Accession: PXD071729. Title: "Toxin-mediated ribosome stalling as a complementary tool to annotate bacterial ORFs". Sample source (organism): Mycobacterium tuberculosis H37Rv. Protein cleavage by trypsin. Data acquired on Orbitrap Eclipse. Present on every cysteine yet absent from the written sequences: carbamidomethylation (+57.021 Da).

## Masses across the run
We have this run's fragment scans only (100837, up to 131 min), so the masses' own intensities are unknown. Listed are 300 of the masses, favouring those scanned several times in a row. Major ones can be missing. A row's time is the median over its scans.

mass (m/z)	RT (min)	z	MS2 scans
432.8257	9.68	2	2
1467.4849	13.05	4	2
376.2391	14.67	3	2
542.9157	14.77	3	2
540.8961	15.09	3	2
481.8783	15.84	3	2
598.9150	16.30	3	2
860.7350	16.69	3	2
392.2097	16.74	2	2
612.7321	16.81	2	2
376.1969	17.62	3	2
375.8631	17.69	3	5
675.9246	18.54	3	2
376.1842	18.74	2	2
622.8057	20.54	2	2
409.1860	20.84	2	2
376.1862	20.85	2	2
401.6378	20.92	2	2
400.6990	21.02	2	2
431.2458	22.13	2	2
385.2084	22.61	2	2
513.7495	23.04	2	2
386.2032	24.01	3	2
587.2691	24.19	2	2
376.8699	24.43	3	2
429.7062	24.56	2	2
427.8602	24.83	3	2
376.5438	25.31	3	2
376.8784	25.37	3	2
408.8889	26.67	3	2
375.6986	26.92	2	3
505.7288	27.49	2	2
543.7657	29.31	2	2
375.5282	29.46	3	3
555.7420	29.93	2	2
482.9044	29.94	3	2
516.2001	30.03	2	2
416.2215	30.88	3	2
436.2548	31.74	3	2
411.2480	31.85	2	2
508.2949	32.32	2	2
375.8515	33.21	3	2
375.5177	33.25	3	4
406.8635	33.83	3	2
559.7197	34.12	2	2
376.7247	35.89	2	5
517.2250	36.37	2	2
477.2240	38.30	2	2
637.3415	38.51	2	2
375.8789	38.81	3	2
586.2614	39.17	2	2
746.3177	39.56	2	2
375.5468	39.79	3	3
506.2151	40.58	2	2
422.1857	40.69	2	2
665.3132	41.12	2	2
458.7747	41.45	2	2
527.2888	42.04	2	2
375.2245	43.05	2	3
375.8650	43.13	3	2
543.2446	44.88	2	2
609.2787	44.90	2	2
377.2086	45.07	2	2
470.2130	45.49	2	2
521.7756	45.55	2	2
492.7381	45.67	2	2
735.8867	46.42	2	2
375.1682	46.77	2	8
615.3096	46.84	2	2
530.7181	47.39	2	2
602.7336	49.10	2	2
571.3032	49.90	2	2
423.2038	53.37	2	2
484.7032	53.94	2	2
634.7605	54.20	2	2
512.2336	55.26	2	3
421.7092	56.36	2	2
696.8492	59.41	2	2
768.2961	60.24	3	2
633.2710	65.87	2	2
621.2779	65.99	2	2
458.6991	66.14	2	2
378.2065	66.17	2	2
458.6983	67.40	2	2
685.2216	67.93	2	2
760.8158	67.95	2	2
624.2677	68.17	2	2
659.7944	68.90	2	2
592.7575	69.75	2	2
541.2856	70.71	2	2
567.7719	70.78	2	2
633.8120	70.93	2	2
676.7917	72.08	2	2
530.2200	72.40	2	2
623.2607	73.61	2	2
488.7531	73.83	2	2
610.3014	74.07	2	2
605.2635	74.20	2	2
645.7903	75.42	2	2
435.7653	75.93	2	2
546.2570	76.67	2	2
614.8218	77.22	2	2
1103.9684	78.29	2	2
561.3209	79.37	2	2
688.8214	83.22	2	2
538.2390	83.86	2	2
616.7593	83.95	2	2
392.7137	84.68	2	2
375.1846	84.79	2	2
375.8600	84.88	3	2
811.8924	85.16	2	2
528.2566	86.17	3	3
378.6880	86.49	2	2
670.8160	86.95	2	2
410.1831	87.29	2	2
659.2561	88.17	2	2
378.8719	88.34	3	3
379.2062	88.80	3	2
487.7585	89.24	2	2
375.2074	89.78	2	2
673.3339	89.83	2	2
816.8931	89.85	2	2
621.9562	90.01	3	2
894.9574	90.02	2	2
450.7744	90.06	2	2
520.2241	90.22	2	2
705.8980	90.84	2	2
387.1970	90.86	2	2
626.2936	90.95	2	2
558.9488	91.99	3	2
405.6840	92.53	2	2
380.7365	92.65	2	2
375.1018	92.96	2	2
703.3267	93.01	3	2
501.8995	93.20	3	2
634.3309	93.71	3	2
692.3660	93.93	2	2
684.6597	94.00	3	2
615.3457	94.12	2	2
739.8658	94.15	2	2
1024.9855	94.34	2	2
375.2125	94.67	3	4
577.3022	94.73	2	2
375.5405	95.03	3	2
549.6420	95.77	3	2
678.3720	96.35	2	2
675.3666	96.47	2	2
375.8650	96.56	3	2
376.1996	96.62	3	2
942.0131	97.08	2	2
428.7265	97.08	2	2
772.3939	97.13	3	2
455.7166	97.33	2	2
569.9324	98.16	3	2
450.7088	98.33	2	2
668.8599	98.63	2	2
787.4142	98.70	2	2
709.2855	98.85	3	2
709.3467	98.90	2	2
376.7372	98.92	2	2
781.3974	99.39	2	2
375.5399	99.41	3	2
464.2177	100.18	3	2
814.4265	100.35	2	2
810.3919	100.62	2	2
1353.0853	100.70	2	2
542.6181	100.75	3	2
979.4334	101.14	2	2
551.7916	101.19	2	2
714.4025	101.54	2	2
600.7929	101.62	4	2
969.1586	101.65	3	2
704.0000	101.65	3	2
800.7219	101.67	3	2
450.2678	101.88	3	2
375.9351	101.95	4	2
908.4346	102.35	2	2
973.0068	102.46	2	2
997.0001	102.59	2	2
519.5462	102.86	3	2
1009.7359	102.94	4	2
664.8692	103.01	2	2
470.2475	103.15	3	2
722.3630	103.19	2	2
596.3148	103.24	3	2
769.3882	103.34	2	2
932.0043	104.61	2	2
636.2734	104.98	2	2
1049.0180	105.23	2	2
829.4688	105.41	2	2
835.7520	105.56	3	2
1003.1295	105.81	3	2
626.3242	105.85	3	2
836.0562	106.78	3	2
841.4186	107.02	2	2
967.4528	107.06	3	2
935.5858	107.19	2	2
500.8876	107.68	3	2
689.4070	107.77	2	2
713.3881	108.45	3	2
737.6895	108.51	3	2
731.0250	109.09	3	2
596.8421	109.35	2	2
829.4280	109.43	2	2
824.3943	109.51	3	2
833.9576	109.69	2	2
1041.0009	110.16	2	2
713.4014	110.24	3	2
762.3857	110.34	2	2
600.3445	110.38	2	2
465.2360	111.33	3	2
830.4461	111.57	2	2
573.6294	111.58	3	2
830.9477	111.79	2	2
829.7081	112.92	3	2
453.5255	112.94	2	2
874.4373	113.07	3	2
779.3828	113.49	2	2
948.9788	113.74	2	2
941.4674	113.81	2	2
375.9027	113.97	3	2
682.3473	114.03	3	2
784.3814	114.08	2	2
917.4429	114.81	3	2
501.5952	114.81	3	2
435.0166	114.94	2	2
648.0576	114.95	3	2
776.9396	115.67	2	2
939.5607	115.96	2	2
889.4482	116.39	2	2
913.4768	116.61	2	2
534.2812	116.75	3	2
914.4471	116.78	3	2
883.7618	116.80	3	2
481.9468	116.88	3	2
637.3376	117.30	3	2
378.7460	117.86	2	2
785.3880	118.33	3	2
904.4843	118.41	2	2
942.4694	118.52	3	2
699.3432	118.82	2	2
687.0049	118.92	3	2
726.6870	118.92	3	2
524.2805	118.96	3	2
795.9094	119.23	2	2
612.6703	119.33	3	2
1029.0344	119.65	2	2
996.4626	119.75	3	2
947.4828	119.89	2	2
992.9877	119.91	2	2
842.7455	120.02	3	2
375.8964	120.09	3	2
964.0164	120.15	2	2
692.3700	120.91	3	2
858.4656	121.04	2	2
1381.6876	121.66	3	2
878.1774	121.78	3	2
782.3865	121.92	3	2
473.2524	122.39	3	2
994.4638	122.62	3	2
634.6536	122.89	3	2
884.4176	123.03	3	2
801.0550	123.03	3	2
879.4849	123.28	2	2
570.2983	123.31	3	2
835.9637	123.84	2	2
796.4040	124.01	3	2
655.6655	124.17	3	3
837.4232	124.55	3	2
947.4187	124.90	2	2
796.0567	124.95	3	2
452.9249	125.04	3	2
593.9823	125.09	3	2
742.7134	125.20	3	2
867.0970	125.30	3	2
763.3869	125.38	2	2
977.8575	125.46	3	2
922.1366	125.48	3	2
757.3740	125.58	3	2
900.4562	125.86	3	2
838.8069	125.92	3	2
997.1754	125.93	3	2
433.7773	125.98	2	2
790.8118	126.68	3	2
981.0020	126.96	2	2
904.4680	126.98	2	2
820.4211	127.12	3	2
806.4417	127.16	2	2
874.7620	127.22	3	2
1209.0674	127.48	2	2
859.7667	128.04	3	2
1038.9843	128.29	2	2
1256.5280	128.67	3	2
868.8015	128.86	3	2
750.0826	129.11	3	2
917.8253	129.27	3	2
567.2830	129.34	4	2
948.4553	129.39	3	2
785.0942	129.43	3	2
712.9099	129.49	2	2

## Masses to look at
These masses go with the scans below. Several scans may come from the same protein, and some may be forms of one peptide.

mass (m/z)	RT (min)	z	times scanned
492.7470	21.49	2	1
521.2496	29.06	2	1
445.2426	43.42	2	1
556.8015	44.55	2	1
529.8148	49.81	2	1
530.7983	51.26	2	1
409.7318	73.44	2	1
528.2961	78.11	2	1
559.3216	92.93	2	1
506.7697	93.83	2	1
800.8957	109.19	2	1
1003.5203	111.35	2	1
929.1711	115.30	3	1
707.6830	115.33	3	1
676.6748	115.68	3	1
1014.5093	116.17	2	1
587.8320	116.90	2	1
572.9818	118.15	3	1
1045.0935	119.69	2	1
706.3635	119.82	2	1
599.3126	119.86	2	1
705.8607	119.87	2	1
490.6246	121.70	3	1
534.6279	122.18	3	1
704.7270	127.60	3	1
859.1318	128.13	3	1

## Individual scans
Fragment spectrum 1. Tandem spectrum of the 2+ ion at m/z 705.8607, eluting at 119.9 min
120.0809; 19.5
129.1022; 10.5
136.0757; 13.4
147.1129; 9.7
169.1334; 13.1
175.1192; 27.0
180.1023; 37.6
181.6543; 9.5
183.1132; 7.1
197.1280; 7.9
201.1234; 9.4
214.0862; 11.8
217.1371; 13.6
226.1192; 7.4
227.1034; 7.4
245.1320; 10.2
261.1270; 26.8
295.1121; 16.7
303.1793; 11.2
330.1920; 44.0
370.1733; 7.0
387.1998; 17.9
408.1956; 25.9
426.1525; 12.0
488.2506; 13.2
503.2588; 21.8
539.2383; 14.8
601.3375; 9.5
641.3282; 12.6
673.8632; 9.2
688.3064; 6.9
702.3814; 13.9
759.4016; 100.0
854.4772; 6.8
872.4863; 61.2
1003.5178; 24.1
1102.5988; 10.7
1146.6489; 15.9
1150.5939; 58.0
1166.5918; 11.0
Best match: IM(+15.99)FMIGTLTPDR (0.99)
From: Probable alanine rich hydrolase (Rv2765, I6XF92)
Ions assigned:
m/z 759.4016: y7
m/z 872.4863: y8
m/z 1150.5939: y10
m/z 175.1192: y1
m/z 261.1270: b2
m/z 408.1956: b3
m/z 1003.5178: y9
m/z 120.0809: imm(F)
m/z 387.1998: y3
m/z 295.1121: internal M(+15.99)F
m/z 539.2383: b4
m/z 702.3814: y6
m/z 217.1371: internal MI-CO
m/z 488.2506: y4
m/z 426.1525: internal M(+15.99)FM
m/z 245.1320: internal MI
m/z 601.3375: y5
m/z 673.8632: prec-CH4SO++
m/z 197.1280: b2-CH4SO
m/z 370.1733: y3-NH3
m/z 854.4772: y8-H2O

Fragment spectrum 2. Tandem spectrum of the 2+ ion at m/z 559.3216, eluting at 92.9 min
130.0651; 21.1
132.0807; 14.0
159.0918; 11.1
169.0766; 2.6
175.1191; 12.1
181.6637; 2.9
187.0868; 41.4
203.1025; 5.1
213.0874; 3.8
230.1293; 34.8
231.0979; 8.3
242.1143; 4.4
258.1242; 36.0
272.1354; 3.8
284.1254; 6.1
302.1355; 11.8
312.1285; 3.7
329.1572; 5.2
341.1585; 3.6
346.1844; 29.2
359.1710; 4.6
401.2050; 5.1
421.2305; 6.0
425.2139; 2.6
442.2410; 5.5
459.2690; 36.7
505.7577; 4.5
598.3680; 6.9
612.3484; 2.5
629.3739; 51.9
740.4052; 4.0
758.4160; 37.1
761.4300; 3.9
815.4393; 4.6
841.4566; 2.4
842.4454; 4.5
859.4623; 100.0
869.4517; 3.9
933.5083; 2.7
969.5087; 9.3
Best match: IATAYPNLVR (0.90)
From: ATP phosphoribosyltransferase (hisG, P9WMN1)
Ions assigned:
m/z 175.1191: y1
m/z 598.3680: y5
m/z 815.4393: y7-NH3
m/z 761.4300: y6
m/z 933.5083: y8
Probably co-isolated: AWTEAVIGNR (2+, m/z 558.79): b2 258.1242, y3 346.1844, b3 359.1710, y4 459.2690, y6 629.3739, y7 758.4160, y8 859.4623

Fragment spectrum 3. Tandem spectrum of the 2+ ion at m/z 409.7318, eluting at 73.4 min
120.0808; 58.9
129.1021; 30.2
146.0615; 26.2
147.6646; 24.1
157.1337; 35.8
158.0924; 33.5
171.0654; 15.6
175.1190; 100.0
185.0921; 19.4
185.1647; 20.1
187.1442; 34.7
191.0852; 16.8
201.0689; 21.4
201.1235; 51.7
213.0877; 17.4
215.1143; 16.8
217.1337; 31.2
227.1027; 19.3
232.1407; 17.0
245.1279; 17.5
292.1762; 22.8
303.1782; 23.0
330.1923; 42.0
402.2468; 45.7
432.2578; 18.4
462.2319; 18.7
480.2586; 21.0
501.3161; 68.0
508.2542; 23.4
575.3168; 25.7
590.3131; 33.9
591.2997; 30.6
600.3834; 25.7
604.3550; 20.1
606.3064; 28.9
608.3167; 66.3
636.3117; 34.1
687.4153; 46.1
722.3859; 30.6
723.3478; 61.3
Best match: MSVVVAGR (0.99)
From: Probable alanine rich hydrolase (Rv2765, I6XF92)
Ions assigned:
m/z 175.1190: y1
m/z 501.3161: y5
m/z 687.4153: y7
m/z 402.2468: y4
m/z 158.0924: y1-NH3
m/z 600.3834: y6
m/z 303.1782: y3
m/z 201.0689: b2-H2O
m/z 232.1407: y2
m/z 191.0852: a2
m/z 215.1143: y2-NH3

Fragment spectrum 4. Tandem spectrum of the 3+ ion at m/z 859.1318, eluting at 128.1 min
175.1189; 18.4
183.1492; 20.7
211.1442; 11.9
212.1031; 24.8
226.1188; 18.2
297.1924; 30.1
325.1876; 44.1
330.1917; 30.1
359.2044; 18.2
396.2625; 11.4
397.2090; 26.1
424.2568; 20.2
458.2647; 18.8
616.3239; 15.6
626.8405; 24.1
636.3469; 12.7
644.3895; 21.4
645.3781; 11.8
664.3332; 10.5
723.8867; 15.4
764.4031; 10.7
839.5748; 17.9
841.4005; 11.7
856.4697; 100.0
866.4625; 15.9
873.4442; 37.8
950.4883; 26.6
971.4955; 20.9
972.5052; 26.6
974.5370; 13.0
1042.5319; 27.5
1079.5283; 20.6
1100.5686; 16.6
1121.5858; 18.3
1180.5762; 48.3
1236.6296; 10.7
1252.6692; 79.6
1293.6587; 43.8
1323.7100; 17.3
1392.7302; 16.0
Best match: ATAITPGLESPTIAPLADPDWVAIR (0.90)
From: ATP phosphoribosyltransferase (hisG, P9WMN1)
Ions assigned:
m/z 856.4697: y7
m/z 1252.6692: b13
m/z 1042.5319: y9
m/z 397.2090: internal PGLE
m/z 626.8405: y11++
m/z 644.3895: y5
m/z 971.4955: y8
m/z 458.2647: b5
m/z 175.1189: y1
m/z 1121.5858: b12-H2O
m/z 226.1188: b3-H2O
m/z 1323.7100: b14
Probably co-isolated: TVWEVVSDGLDYIQVGQTEVPSR (3+, m/z 859.77): y3 359.2044, y8 873.4442, y9 972.5052, y10 1100.5686

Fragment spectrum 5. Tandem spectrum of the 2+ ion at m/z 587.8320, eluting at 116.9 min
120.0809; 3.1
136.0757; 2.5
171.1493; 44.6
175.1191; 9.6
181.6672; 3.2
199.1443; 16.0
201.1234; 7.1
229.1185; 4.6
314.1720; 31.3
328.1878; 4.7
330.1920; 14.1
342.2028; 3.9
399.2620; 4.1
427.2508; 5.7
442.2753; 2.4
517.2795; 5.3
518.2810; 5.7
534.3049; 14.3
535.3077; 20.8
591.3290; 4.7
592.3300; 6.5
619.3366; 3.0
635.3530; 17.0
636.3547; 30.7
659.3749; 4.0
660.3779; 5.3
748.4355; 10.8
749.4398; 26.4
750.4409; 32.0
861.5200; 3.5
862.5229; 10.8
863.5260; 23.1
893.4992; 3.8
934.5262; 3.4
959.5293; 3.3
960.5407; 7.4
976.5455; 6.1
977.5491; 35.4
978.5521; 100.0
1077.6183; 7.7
Best match: VPSAAVYSRPK (0.45)
From: Uncharacterized protein (ERS007657_02718, A0A654U2Z6), if the peptide is right
Ions assigned:
m/z 978.5521: y9
m/z 749.4398: y6
m/z 960.5407: y9-H2O
m/z 136.0757: imm(Y)
Probably co-isolated: VVDLLTPYVR (2+, m/z 587.85): y1 175.1191, b2 199.1443, b3 314.1720, y4 534.3049, y5 635.3530, y6 748.4355, y7 861.5200, y8 976.5455

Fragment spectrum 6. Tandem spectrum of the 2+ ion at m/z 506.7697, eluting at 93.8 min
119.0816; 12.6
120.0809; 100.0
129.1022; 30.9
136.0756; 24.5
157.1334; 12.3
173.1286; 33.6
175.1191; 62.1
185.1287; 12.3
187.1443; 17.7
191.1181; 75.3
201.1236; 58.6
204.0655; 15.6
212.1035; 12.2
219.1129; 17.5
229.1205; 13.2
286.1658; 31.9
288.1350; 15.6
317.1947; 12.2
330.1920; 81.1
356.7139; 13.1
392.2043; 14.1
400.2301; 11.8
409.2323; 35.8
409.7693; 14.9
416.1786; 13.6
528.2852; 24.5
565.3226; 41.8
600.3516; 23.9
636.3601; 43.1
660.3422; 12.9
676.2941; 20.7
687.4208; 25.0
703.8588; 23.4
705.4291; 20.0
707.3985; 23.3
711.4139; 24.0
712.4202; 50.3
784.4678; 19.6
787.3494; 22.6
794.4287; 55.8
Best match: AFSAAGVPHR (0.99)
From: Probable alanine rich hydrolase (Rv2765, I6XF92)
Ions assigned:
m/z 120.0809: imm(F)
m/z 191.1181: a2
m/z 175.1191: y1
m/z 794.4287: y8
m/z 636.3601: y6
m/z 565.3226: y5
m/z 409.2323: y3
m/z 707.3985: y7
m/z 219.1129: b2
m/z 288.1350: b3-H2O
m/z 392.2043: y3-NH3

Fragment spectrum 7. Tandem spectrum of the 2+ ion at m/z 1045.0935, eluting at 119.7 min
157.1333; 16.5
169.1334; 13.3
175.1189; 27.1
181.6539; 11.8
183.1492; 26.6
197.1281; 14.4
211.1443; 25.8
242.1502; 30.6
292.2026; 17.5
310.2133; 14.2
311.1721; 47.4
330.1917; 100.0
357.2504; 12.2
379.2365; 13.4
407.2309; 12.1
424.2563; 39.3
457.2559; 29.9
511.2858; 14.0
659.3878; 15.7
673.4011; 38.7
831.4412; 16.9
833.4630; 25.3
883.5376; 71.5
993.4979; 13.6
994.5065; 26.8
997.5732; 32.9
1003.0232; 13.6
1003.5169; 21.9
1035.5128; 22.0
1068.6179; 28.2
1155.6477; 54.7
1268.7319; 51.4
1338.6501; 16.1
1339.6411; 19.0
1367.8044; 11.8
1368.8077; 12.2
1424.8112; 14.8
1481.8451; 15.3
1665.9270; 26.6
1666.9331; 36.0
Best match: LPVNPSGGVLSANPIGASGLIR (0.99)
From: Probable lipid carrier protein or keto acyl-CoA thiolase Ltp3 (ltp3, I6YGD8)
Ions assigned:
m/z 883.5376: y9
m/z 1155.6477: y12
m/z 1268.7319: y13
m/z 311.1721: internal PVN
m/z 424.2563: b4
m/z 673.4011: y7
m/z 1666.9331: y18 13C
m/z 997.5732: y10
m/z 242.1502: internal IGA
m/z 1068.6179: y11
m/z 175.1189: y1
m/z 183.1492: a2
m/z 1665.9270: y18
m/z 211.1443: b2
m/z 833.4630: y18++
m/z 292.2026: b3-H2O
m/z 1481.8451: y16
m/z 1424.8112: y15
m/z 197.1281: internal PV
m/z 310.2133: b3
m/z 511.2858: internal PSGGVL
m/z 169.1334: internal PV-CO
m/z 1368.8077: y14 13C
m/z 407.2309: b4-NH3
m/z 1367.8044: y14

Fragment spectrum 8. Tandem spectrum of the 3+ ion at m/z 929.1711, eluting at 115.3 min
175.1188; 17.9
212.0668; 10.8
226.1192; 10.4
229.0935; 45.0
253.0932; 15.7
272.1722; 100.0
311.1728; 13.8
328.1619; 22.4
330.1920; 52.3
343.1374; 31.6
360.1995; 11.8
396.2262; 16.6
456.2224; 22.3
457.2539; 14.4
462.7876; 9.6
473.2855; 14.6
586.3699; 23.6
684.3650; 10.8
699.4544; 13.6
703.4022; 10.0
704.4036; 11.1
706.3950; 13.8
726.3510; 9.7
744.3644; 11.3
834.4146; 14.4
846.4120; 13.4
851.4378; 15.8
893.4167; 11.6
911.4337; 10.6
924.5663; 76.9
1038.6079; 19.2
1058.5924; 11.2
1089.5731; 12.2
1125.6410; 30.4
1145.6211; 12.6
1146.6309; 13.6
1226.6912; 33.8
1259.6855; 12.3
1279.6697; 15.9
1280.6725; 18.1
Best match: NNNLPLANPVNPTSITSNPQILLANR (0.99)
From: CysK protein (DKC2_0907, A0AAQ2U258)
Ions assigned:
m/z 924.5663: y8
m/z 229.0935: b2
m/z 1226.6912: y11
m/z 343.1374: b3
m/z 1125.6410: y10
m/z 586.3699: y5
m/z 456.2224: b4
m/z 1038.6079: y9
m/z 175.1188: y1
m/z 396.2262: internal PLAN
m/z 851.4378: b8
m/z 473.2855: y4
m/z 834.4146: b8-NH3
m/z 311.1728: internal NPV
m/z 699.4544: y6
m/z 360.1995: y3
m/z 212.0668: b2-NH3
m/z 226.1192: internal PQ
m/z 462.7876: y8++

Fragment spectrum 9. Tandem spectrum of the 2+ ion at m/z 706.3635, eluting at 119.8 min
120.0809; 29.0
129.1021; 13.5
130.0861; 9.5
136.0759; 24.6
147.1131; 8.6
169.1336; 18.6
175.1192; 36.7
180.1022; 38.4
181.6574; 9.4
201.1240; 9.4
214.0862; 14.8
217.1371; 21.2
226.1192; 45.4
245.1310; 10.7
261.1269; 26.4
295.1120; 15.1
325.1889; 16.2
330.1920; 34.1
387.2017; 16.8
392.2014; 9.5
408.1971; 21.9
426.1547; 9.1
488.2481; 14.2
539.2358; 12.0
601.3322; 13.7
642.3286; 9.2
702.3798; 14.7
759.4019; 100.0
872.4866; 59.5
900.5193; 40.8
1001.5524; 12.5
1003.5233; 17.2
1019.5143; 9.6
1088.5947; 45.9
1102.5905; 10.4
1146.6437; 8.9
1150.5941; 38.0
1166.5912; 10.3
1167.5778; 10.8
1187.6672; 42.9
Best match: IM(+15.99)FMIGTLTPDR picked at isotope +1 (0.98)
From: Probable alanine rich hydrolase (Rv2765, I6XF92)
Ions assigned:
m/z 759.4019: y7
m/z 872.4866: y8
m/z 1150.5941: y10
m/z 175.1192: y1
m/z 120.0809: imm(F)
m/z 261.1269: b2
m/z 408.1971: b3
m/z 217.1371: internal MI-CO
m/z 1003.5233: y9
m/z 387.2017: y3
m/z 295.1120: internal M(+15.99)F
m/z 702.3798: y6
m/z 488.2481: y4
m/z 601.3322: y5
m/z 539.2358: b4
m/z 245.1310: internal MI
m/z 392.2014: internal FMI
m/z 426.1547: internal M(+15.99)FM

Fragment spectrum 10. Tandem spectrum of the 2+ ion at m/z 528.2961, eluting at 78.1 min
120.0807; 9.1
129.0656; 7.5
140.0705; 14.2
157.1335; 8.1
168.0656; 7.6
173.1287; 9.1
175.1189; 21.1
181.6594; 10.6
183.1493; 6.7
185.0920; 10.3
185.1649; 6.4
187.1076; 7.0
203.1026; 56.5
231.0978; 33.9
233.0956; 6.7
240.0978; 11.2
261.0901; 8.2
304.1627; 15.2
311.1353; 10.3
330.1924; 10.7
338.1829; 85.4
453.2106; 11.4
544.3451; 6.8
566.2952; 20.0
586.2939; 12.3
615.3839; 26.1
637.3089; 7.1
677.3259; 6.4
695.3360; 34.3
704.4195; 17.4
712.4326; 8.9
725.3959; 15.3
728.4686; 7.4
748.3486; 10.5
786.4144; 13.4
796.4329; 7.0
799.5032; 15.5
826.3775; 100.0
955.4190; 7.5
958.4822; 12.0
Best match: VAVSLGADAPR (0.90)
From: Uncharacterized protein Rv2313c (Rv2313c, P9WLB7)
Ions assigned:
m/z 175.1189: y1
m/z 786.4144: y8
m/z 586.2939: y6
Probably co-isolated: TEMELDYR (2+, m/z 528.74): b2 231.0978, y2 338.1829, y3 453.2106, y4 566.2952, y5 695.3360, y6 826.3775, y7 955.4190

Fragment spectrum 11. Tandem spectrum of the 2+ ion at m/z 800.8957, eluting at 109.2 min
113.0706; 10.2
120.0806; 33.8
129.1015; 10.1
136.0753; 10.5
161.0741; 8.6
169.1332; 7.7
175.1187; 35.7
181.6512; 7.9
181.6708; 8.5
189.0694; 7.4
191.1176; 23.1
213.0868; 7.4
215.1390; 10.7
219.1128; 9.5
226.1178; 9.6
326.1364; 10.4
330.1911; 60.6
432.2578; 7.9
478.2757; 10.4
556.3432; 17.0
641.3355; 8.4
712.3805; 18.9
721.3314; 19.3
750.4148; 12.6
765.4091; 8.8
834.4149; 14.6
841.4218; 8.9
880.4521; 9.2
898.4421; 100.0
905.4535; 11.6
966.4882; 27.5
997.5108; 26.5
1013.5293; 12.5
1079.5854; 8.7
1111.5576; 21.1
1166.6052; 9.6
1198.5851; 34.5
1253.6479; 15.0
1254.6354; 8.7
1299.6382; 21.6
Best match: GMLTSNVGEAYGFVR (0.99)
From: Uncharacterized GMC-type oxidoreductase Rv1279 (Rv1279, P9WMV5)
Ions assigned:
m/z 898.4421: y8
m/z 175.1187: y1
m/z 1198.5851: y11
m/z 120.0806: imm(F)
m/z 997.5108: y9
m/z 1299.6382: y12
m/z 1111.5576: y10
m/z 712.3805: y6
m/z 215.1390: internal LT
m/z 136.0753: imm(Y)
m/z 478.2757: y4
m/z 841.4218: y7
m/z 161.0741: a2
m/z 641.3355: y5
m/z 189.0694: b2

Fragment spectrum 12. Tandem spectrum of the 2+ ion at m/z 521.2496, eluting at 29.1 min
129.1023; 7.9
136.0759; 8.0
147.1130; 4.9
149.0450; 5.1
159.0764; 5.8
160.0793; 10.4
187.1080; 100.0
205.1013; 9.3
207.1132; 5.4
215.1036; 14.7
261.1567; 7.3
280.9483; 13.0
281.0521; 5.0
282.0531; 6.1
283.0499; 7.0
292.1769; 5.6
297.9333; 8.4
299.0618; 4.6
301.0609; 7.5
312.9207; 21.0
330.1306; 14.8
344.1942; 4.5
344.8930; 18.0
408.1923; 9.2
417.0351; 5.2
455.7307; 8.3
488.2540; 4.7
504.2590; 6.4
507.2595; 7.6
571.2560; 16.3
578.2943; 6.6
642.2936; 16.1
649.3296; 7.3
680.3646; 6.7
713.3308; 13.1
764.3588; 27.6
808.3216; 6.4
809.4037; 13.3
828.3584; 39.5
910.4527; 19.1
Best match: MTEEKFEK (0.90)
From: 3-oxoacyl-[acyl-carrier-protein] reductase MabA (mabA, P9WGT3)
Ions assigned:
m/z 910.4527: y7
m/z 809.4037: y6
m/z 205.1013: a2
m/z 455.7307: y7++
m/z 129.1023: y1-H2O
m/z 680.3646: y5
m/z 147.1130: y1
Probably co-isolated: DVDAAYM(+15.99)NK (2+, m/z 521.73): b2 215.1036, y2 261.1567, b3 330.1306, y3 408.1923, y4 571.2560, y5 642.2936, y6 713.3308, y7 828.3584

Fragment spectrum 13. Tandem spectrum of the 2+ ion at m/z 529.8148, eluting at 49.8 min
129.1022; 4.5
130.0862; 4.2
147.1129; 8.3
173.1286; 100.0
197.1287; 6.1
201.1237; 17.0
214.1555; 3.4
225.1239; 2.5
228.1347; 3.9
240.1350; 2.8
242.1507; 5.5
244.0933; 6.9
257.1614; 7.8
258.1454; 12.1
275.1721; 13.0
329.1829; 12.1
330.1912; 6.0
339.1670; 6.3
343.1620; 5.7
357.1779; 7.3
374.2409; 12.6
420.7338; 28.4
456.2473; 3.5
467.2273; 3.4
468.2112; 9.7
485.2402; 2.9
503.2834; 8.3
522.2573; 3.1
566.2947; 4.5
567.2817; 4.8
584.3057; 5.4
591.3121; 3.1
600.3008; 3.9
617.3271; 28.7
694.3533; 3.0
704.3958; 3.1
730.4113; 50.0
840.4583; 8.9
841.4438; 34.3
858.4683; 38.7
Best match: LAAVLGTGQTK (0.80); or LAAVLGTGTQK (0.10)
These differ by one swap of neighbours.
From: Probable lipid carrier protein or keto acyl-CoA thiolase Ltp3 (ltp3, I6YGD8), if the peptide is right
Ions assigned for the first candidate:
m/z 147.1129: y1
m/z 129.1022: y1-H2O
m/z 130.0862: y1-NH3
m/z 591.3121: y6
m/z 704.3958: y7
Probably co-isolated: SLQLNEVQK (2+, m/z 529.80): b2 201.1237, y2 275.1721, b3 329.1829, y3 374.2409, y4 503.2834, y5 617.3271, y6 730.4113, y7 858.4683

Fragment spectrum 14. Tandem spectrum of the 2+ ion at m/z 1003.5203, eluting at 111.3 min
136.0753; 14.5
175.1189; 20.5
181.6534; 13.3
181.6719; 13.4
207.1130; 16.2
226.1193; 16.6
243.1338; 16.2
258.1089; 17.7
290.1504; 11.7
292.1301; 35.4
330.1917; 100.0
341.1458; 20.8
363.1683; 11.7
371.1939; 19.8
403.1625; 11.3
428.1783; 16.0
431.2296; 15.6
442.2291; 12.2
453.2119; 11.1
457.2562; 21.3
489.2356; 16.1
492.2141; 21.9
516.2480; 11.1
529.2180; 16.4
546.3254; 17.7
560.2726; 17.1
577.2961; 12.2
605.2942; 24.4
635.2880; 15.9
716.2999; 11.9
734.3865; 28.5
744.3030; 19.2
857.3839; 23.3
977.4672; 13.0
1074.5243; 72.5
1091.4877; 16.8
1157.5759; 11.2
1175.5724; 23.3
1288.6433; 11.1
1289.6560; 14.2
Best match: AYGAELILTPGADGMSGAIAK (0.99)
From: O-acetylserine sulfhydrylase (cysK1, P9WP55)
Ions assigned:
m/z 1074.5243: y12
m/z 292.1301: b3
m/z 734.3865: y8
m/z 605.2942: b6
m/z 1175.5724: y13
m/z 492.2141: b5
m/z 341.1458: internal PGAD
m/z 371.1939: internal GAEL
m/z 258.1089: internal GAE
m/z 546.3254: y6
m/z 226.1193: internal PGA
m/z 207.1130: a2
m/z 489.2356: y11++
m/z 136.0753: imm(Y)
m/z 1289.6560: y14 13C
m/z 977.4672: y11
m/z 577.2961: a6
m/z 363.1683: b4
m/z 1157.5759: y13-H2O
m/z 1288.6433: y14

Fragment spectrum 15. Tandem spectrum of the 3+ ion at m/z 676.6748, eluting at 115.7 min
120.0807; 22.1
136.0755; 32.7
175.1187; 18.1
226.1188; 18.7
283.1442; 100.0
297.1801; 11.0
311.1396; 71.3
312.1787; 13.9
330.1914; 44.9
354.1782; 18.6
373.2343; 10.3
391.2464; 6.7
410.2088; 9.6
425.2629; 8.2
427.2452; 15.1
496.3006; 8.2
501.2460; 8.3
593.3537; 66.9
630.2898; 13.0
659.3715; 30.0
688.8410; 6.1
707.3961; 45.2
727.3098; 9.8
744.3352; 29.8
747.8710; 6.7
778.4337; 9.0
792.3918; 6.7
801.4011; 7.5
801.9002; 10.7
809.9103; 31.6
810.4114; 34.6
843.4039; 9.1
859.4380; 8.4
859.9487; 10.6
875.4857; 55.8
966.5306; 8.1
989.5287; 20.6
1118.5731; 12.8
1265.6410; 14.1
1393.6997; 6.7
Best match: YFVPQQFENPANPAIHR (0.99)
From: O-acetylserine sulfhydrylase (cysK1, P9WP55)
Ions assigned:
m/z 283.1442: a2
m/z 311.1396: b2
m/z 593.3537: y5
m/z 875.4857: y8
m/z 707.3961: y6
m/z 810.4114: y14++ 13C
m/z 136.0755: imm(Y)
m/z 809.9103: y14++
m/z 744.3352: internal PQQFEN
m/z 120.0807: imm(F)
m/z 989.5287: y9
m/z 226.1188: internal PQ
m/z 354.1782: internal PQQ
m/z 175.1187: y1
m/z 1265.6410: y11
m/z 312.1787: y2
m/z 630.2898: internal PQQFE
m/z 1118.5731: y10
m/z 297.1801: y5++
m/z 801.9002: y14-NH3++ 13C
m/z 410.2088: b3
m/z 778.4337: y7
m/z 859.4380: y15++
m/z 501.2460: internal PQQF
m/z 496.3006: y4
m/z 425.2629: y3
m/z 801.4011: y14-NH3++
m/z 1393.6997: y12
m/z 688.8410: y12-NH3++

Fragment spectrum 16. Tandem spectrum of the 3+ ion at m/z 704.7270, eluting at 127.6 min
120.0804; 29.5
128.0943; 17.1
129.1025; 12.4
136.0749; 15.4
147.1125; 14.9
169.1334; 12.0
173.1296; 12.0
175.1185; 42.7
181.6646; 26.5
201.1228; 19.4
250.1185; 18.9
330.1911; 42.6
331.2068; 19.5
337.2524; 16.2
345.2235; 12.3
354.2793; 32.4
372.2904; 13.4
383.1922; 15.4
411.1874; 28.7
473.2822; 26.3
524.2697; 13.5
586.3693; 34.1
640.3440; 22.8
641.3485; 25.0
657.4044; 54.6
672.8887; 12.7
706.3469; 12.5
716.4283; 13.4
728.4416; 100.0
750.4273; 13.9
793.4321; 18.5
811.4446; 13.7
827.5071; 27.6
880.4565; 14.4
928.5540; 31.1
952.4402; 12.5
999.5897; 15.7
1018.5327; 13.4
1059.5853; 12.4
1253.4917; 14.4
Best match: EEGLLVGISSGAATVAALQVAR (0.99)
From: O-acetylserine sulfhydrylase (cysK1, P9WP55)
Ions assigned:
m/z 728.4416: y7
m/z 657.4044: y6
m/z 175.1185: y1
m/z 586.3693: y5
m/z 928.5540: y9
m/z 411.1874: b4-H2O
m/z 827.5071: y8
m/z 473.2822: y4
m/z 641.3485: b6
m/z 201.1228: internal IS
m/z 999.5897: y10
m/z 524.2697: b5-H2O
m/z 345.2235: y3
m/z 173.1296: internal IS-CO

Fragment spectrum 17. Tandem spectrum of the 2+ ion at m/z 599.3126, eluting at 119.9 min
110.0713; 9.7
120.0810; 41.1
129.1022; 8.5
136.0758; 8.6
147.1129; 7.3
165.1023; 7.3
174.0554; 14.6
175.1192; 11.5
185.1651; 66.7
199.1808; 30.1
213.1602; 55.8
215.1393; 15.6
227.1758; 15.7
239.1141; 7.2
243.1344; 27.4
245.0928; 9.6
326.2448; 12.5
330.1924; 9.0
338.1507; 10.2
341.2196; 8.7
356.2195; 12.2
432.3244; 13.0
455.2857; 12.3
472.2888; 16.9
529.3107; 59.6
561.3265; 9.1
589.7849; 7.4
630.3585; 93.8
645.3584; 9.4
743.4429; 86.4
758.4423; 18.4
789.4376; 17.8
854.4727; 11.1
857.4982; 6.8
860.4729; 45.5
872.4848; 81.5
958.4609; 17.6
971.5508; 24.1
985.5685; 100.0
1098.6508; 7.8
Best match: none found

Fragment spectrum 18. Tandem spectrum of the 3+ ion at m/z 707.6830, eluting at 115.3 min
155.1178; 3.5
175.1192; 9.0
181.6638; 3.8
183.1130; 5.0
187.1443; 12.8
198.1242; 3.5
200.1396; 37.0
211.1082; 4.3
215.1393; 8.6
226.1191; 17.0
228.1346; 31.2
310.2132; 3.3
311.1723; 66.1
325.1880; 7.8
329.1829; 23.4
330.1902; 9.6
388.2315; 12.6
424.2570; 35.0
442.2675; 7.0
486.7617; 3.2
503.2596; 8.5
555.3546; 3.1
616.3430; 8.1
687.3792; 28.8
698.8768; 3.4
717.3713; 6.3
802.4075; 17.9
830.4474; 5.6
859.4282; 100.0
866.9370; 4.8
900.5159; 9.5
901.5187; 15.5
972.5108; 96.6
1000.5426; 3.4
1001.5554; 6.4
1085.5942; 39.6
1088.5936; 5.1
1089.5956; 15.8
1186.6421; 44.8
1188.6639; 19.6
Best match: YPQPMAPAAAAEHAGMALPAR (0.60)
From: Dethiobiotin synthetase BioD (bioD, P9WPQ5), if the peptide is right
Ions assigned:
m/z 175.1192: y1
m/z 717.3713: y15++
m/z 866.9370: y18++
Probably co-isolated: NLTIIGDAIDNVR (2+, m/z 707.39): b2 228.1346, b3 329.1829, y3 388.2315, b4 442.2675, y4 503.2596, y5 616.3430, y6 687.3792, y7 802.4075, y8 859.4282, y9 972.5108, y10 1085.5942, y11 1186.6421

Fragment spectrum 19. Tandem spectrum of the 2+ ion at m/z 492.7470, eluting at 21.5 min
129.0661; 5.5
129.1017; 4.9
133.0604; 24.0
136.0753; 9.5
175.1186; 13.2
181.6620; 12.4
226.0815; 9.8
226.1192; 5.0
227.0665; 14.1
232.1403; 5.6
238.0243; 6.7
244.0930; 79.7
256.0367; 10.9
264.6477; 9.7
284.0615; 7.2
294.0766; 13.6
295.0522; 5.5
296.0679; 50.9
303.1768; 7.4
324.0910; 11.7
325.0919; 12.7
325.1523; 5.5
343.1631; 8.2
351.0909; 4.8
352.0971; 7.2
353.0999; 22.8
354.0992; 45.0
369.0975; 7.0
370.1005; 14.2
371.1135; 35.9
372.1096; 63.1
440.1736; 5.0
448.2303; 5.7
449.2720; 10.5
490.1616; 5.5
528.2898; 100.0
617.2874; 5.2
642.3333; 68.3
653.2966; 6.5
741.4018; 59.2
Best match: DQVNPQAGR (0.99)
From: Probable lipid carrier protein or keto acyl-CoA thiolase Ltp3 (ltp3, I6YGD8)
Ions assigned:
m/z 528.2898: y5
m/z 244.0930: b2
m/z 642.3333: y6
m/z 741.4018: y7
m/z 227.0665: b2-NH3
m/z 175.1186: y1
m/z 226.0815: b2-H2O
m/z 264.6477: y5++
m/z 343.1631: b3
m/z 303.1768: y3
m/z 232.1403: y2
m/z 129.0661: internal AG
m/z 325.1523: b3-H2O
m/z 226.1192: internal PQ
m/z 440.1736: b4-NH3

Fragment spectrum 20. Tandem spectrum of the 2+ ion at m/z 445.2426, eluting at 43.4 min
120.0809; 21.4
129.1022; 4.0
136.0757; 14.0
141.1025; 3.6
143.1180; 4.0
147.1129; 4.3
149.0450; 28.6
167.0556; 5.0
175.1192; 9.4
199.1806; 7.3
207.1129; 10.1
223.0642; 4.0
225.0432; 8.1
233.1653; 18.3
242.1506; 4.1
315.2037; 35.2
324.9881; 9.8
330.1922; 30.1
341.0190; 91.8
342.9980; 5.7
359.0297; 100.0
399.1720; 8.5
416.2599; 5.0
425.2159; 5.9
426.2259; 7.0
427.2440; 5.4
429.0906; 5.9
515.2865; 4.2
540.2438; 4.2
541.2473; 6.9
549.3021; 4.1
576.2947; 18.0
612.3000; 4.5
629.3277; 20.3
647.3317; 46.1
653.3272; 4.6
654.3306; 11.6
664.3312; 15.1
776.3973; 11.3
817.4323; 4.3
Best match: LFNAEPAK (0.99)
From: Cadmium-induced protein CadI (cadI, P9WIR5)
Ions assigned:
m/z 315.2037: y3
m/z 120.0809: imm(F)
m/z 629.3277: y6
m/z 233.1653: a2
m/z 654.3306: b6-H2O
m/z 776.3973: y7
m/z 612.3000: y6-NH3
m/z 147.1129: y1
m/z 515.2865: y5
m/z 129.1022: y1-H2O
Probably co-isolated: AGIACQLR (2+, m/z 444.74): y1 175.1192, b3 242.1506, y3 416.2599, y4 576.2947, y5 647.3317, y7 817.4323

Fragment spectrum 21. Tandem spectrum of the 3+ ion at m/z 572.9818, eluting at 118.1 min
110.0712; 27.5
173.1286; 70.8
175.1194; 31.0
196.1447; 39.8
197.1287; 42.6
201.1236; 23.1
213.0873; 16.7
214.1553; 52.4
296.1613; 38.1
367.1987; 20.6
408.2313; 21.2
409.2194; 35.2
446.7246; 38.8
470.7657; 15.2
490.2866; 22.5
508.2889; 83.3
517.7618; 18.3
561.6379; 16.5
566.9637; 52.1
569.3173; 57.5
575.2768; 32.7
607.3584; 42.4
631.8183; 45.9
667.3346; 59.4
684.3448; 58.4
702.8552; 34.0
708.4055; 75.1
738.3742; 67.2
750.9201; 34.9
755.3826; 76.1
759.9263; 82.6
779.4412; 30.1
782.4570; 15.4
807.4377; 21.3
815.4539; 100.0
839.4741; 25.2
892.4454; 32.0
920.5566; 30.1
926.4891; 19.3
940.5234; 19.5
Best match: NPLAHLQQPDITLEK (0.60)
From: Probable lipid carrier protein or keto acyl-CoA thiolase Ltp3 (ltp3, I6YGD8), if the peptide is right
Ions assigned:
m/z 815.4539: y7
m/z 110.0712: imm(H)
m/z 490.2866: y4
m/z 408.2313: y7++
m/z 926.4891: y8-NH3
Probably co-isolated: TVSRPLGAGTATVVFSR (3+, m/z 573.66): y1 175.1194, b2 201.1236, y3 409.2194, y4 508.2889, y5 607.3584, y6 708.4055, y7 779.4412, b8 782.4570, b9 839.4741, b10 940.5234

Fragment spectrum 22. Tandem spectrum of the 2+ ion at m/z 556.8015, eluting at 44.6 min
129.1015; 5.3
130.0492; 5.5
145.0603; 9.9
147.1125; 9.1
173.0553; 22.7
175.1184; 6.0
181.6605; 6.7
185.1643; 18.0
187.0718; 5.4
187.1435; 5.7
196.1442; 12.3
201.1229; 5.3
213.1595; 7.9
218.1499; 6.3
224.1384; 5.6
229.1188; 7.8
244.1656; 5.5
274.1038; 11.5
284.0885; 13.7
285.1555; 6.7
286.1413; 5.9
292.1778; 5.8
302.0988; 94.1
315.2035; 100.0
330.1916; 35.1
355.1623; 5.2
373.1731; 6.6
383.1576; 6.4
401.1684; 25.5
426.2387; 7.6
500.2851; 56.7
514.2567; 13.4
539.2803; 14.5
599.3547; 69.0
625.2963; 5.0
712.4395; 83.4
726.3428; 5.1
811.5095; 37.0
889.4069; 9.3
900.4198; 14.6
Best match: LDVGEPVLDR (0.90)
From: Uncharacterized protein (ERS007703_00411, A0A0U0QKT2)
Ions assigned:
m/z 599.3547: y5
m/z 514.2567: b5
m/z 229.1188: b2
m/z 175.1184: y1
m/z 201.1229: a2

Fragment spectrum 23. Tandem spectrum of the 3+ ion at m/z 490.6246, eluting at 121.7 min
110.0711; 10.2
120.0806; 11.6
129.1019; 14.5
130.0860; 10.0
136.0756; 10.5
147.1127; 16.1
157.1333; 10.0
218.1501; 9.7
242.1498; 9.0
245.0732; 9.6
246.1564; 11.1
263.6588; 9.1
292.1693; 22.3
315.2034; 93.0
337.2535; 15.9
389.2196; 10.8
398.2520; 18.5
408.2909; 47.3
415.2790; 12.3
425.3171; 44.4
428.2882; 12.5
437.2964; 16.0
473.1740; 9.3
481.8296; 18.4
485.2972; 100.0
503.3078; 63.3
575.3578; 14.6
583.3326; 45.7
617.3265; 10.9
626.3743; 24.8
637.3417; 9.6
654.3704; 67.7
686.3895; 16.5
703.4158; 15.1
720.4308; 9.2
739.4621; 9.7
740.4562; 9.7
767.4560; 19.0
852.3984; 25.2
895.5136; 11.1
Best match: RIQQGALQFIPAK (0.99)
From: 3-oxoacyl-[acyl-carrier-protein] reductase MabA (mabA, P9WGT3)
Ions assigned:
m/z 315.2034: y3
m/z 654.3704: b6
m/z 583.3326: b5
m/z 626.3743: a6
m/z 292.1693: b5++
m/z 767.4560: b7
m/z 398.2520: b3
m/z 686.3895: y6-NH3
m/z 147.1127: y1
m/z 703.4158: y6
m/z 575.3578: y5
m/z 129.1019: y1-H2O
m/z 428.2882: y4
m/z 120.0806: imm(F)
m/z 895.5136: b8
m/z 389.2196: internal LQF
m/z 130.0860: y1-NH3
m/z 739.4621: a7
m/z 218.1501: y2
m/z 637.3417: b6-NH3
m/z 263.6588: b4++
m/z 242.1498: internal IQ

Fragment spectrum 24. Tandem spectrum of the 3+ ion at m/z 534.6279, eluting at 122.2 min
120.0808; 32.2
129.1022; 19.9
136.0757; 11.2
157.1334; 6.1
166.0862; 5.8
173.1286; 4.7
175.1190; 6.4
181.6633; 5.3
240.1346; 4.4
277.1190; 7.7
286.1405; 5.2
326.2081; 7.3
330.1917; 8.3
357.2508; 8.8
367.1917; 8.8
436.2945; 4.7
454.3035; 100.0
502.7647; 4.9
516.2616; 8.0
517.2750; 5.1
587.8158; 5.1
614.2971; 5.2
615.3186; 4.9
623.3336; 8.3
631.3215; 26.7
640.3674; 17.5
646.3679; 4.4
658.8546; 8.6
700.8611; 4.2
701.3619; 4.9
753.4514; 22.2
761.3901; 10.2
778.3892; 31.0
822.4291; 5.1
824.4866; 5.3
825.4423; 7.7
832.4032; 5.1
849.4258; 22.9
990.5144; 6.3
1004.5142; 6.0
Best match: KPGYANFAIADPPLK (0.99)
From: Cadmium-induced protein CadI (cadI, P9WIR5)
Ions assigned:
m/z 454.3035: y4
m/z 120.0808: imm(F)
m/z 778.3892: b7
m/z 631.3215: b6
m/z 849.4258: b8
m/z 753.4514: y7
m/z 129.1022: y1-H2O
m/z 640.3674: y6
m/z 136.0757: imm(Y)
m/z 357.2508: y3
m/z 824.4866: y8
m/z 614.2971: b6-NH3
m/z 832.4032: b8-NH3
m/z 517.2750: b5
m/z 436.2945: y4-H2O

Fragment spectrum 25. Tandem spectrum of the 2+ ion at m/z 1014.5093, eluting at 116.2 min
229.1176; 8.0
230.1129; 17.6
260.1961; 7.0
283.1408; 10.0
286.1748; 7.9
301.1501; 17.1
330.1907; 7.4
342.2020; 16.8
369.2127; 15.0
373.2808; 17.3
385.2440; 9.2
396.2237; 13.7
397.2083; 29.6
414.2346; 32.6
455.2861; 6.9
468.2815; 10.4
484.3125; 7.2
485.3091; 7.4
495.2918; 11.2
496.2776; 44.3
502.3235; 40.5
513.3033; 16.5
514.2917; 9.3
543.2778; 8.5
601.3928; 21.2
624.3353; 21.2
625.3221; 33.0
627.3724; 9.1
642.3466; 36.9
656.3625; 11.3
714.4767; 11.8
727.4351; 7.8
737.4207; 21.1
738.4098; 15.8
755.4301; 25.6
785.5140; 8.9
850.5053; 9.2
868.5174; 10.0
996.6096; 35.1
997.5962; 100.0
Best match: YFVPQQFENPANPAIHR (0.60)
From: O-acetylserine sulfhydrylase (cysK1, P9WP55), if the peptide is right
Ions assigned:
m/z 283.1408: a2

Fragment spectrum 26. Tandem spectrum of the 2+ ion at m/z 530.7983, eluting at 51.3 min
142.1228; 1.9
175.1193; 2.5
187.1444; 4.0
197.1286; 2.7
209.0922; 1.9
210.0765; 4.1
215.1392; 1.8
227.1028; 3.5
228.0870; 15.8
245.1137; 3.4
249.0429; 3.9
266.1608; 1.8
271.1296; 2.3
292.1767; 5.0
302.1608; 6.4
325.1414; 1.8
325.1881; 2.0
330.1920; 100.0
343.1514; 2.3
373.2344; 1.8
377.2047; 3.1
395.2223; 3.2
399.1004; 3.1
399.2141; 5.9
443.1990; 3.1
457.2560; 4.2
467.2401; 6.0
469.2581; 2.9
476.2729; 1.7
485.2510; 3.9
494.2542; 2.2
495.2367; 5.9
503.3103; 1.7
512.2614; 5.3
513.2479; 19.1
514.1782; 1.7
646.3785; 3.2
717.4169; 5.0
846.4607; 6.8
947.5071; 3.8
Best match: LTEAGLVTEK (0.90)
From: Cadmium-induced protein CadI (cadI, P9WIR5)
Ions assigned:
m/z 846.4607: y8
m/z 717.4169: y7
m/z 187.1444: a2
m/z 947.5071: y9
m/z 646.3785: y6
m/z 377.2047: y3
m/z 197.1286: b2-H2O
m/z 215.1392: b2
m/z 476.2729: y4

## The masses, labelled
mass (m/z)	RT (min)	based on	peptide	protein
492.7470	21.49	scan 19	DQVNPQAGR	ltp3
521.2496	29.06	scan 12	MTEEKFEK	mabA
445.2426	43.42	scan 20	LFNAEPAK	cadI
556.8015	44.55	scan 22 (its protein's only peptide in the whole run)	LDVGEPVLDR	Uncharacterized protein (A0A0U0QKT2) (rests on one peptide)
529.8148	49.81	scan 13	LAAVLGTGQTK (uncertain)	ltp3, if the peptide is right
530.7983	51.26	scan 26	LTEAGLVTEK	cadI
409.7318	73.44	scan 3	MSVVVAGR	Probable alanine rich hydrolase (I6XF92)
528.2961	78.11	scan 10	VAVSLGADAPR	Rv2313c
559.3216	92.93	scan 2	IATAYPNLVR	hisG
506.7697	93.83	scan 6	AFSAAGVPHR	Probable alanine rich hydrolase (I6XF92)
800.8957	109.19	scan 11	GMLTSNVGEAYGFVR	Rv1279
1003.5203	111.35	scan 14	AYGAELILTPGADGMSGAIAK	cysK1
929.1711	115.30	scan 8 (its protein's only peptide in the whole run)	NNNLPLANPVNPTSITSNPQILLANR	CysK protein (A0AAQ2U258) (rests on one peptide)
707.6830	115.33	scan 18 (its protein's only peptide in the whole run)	YPQPMAPAAAAEHAGMALPAR (uncertain)	bioD, if the peptide is right (rests on one peptide)
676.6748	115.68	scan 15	YFVPQQFENPANPAIHR	cysK1
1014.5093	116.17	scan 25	YFVPQQFENPANPAIHR (uncertain)	cysK1, if the peptide is right
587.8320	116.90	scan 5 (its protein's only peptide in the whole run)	VPSAAVYSRPK (only a guess)	Uncharacterized protein (A0A654U2Z6), if the peptide is right (rests on one peptide)
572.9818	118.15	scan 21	NPLAHLQQPDITLEK (uncertain)	ltp3, if the peptide is right
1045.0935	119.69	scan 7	LPVNPSGGVLSANPIGASGLIR	ltp3
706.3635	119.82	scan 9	IM(+15.99)FMIGTLTPDR picked at isotope +1	Probable alanine rich hydrolase (I6XF92)
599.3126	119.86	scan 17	unlabelled	-
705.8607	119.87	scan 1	IM(+15.99)FMIGTLTPDR	Probable alanine rich hydrolase (I6XF92)
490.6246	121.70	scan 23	RIQQGALQFIPAK	mabA
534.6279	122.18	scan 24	KPGYANFAIADPPLK	cadI
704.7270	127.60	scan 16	EEGLLVGISSGAATVAALQVAR	cysK1
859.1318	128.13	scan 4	ATAITPGLESPTIAPLADPDWVAIR	hisG

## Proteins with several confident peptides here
- Scans 1, 3, 6 and 9: 3 peptides of Probable alanine rich hydrolase (Rv2765, I6XF92). These scans cover residues 88-99, 133-140 and 197-206 of its 245 residues.
- Scans 2 and 4: 2 peptides of ATP phosphoribosyltransferase (hisG, P9WMN1). These scans cover residues 112-121 and 227-251 of its 284 residues.
- Scans 7 and 19: 2 peptides of Probable lipid carrier protein or keto acyl-CoA thiolase Ltp3 (ltp3, I6YGD8). These scans cover residues 253-261 and 323-344 of its 394 residues. Scans 13 and 21 may belong here too.
- Scans 12 and 23: 2 peptides of 3-oxoacyl-[acyl-carrier-protein] reductase MabA (mabA, P9WGT3). These scans cover residues 100-107 and 197-209 of its 247 residues.
- Scans 14, 15 and 16: 3 peptides of O-acetylserine sulfhydrylase (cysK1, P9WP55). These scans cover residues 108-128, 139-155 and 258-279 of its 310 residues. Scan 25 may belong here too.
- Scans 20, 24 and 26: 3 peptides of Cadmium-induced protein CadI (cadI, P9WIR5). These scans cover residues 23-30, 32-46 and 79-88 of its 152 residues.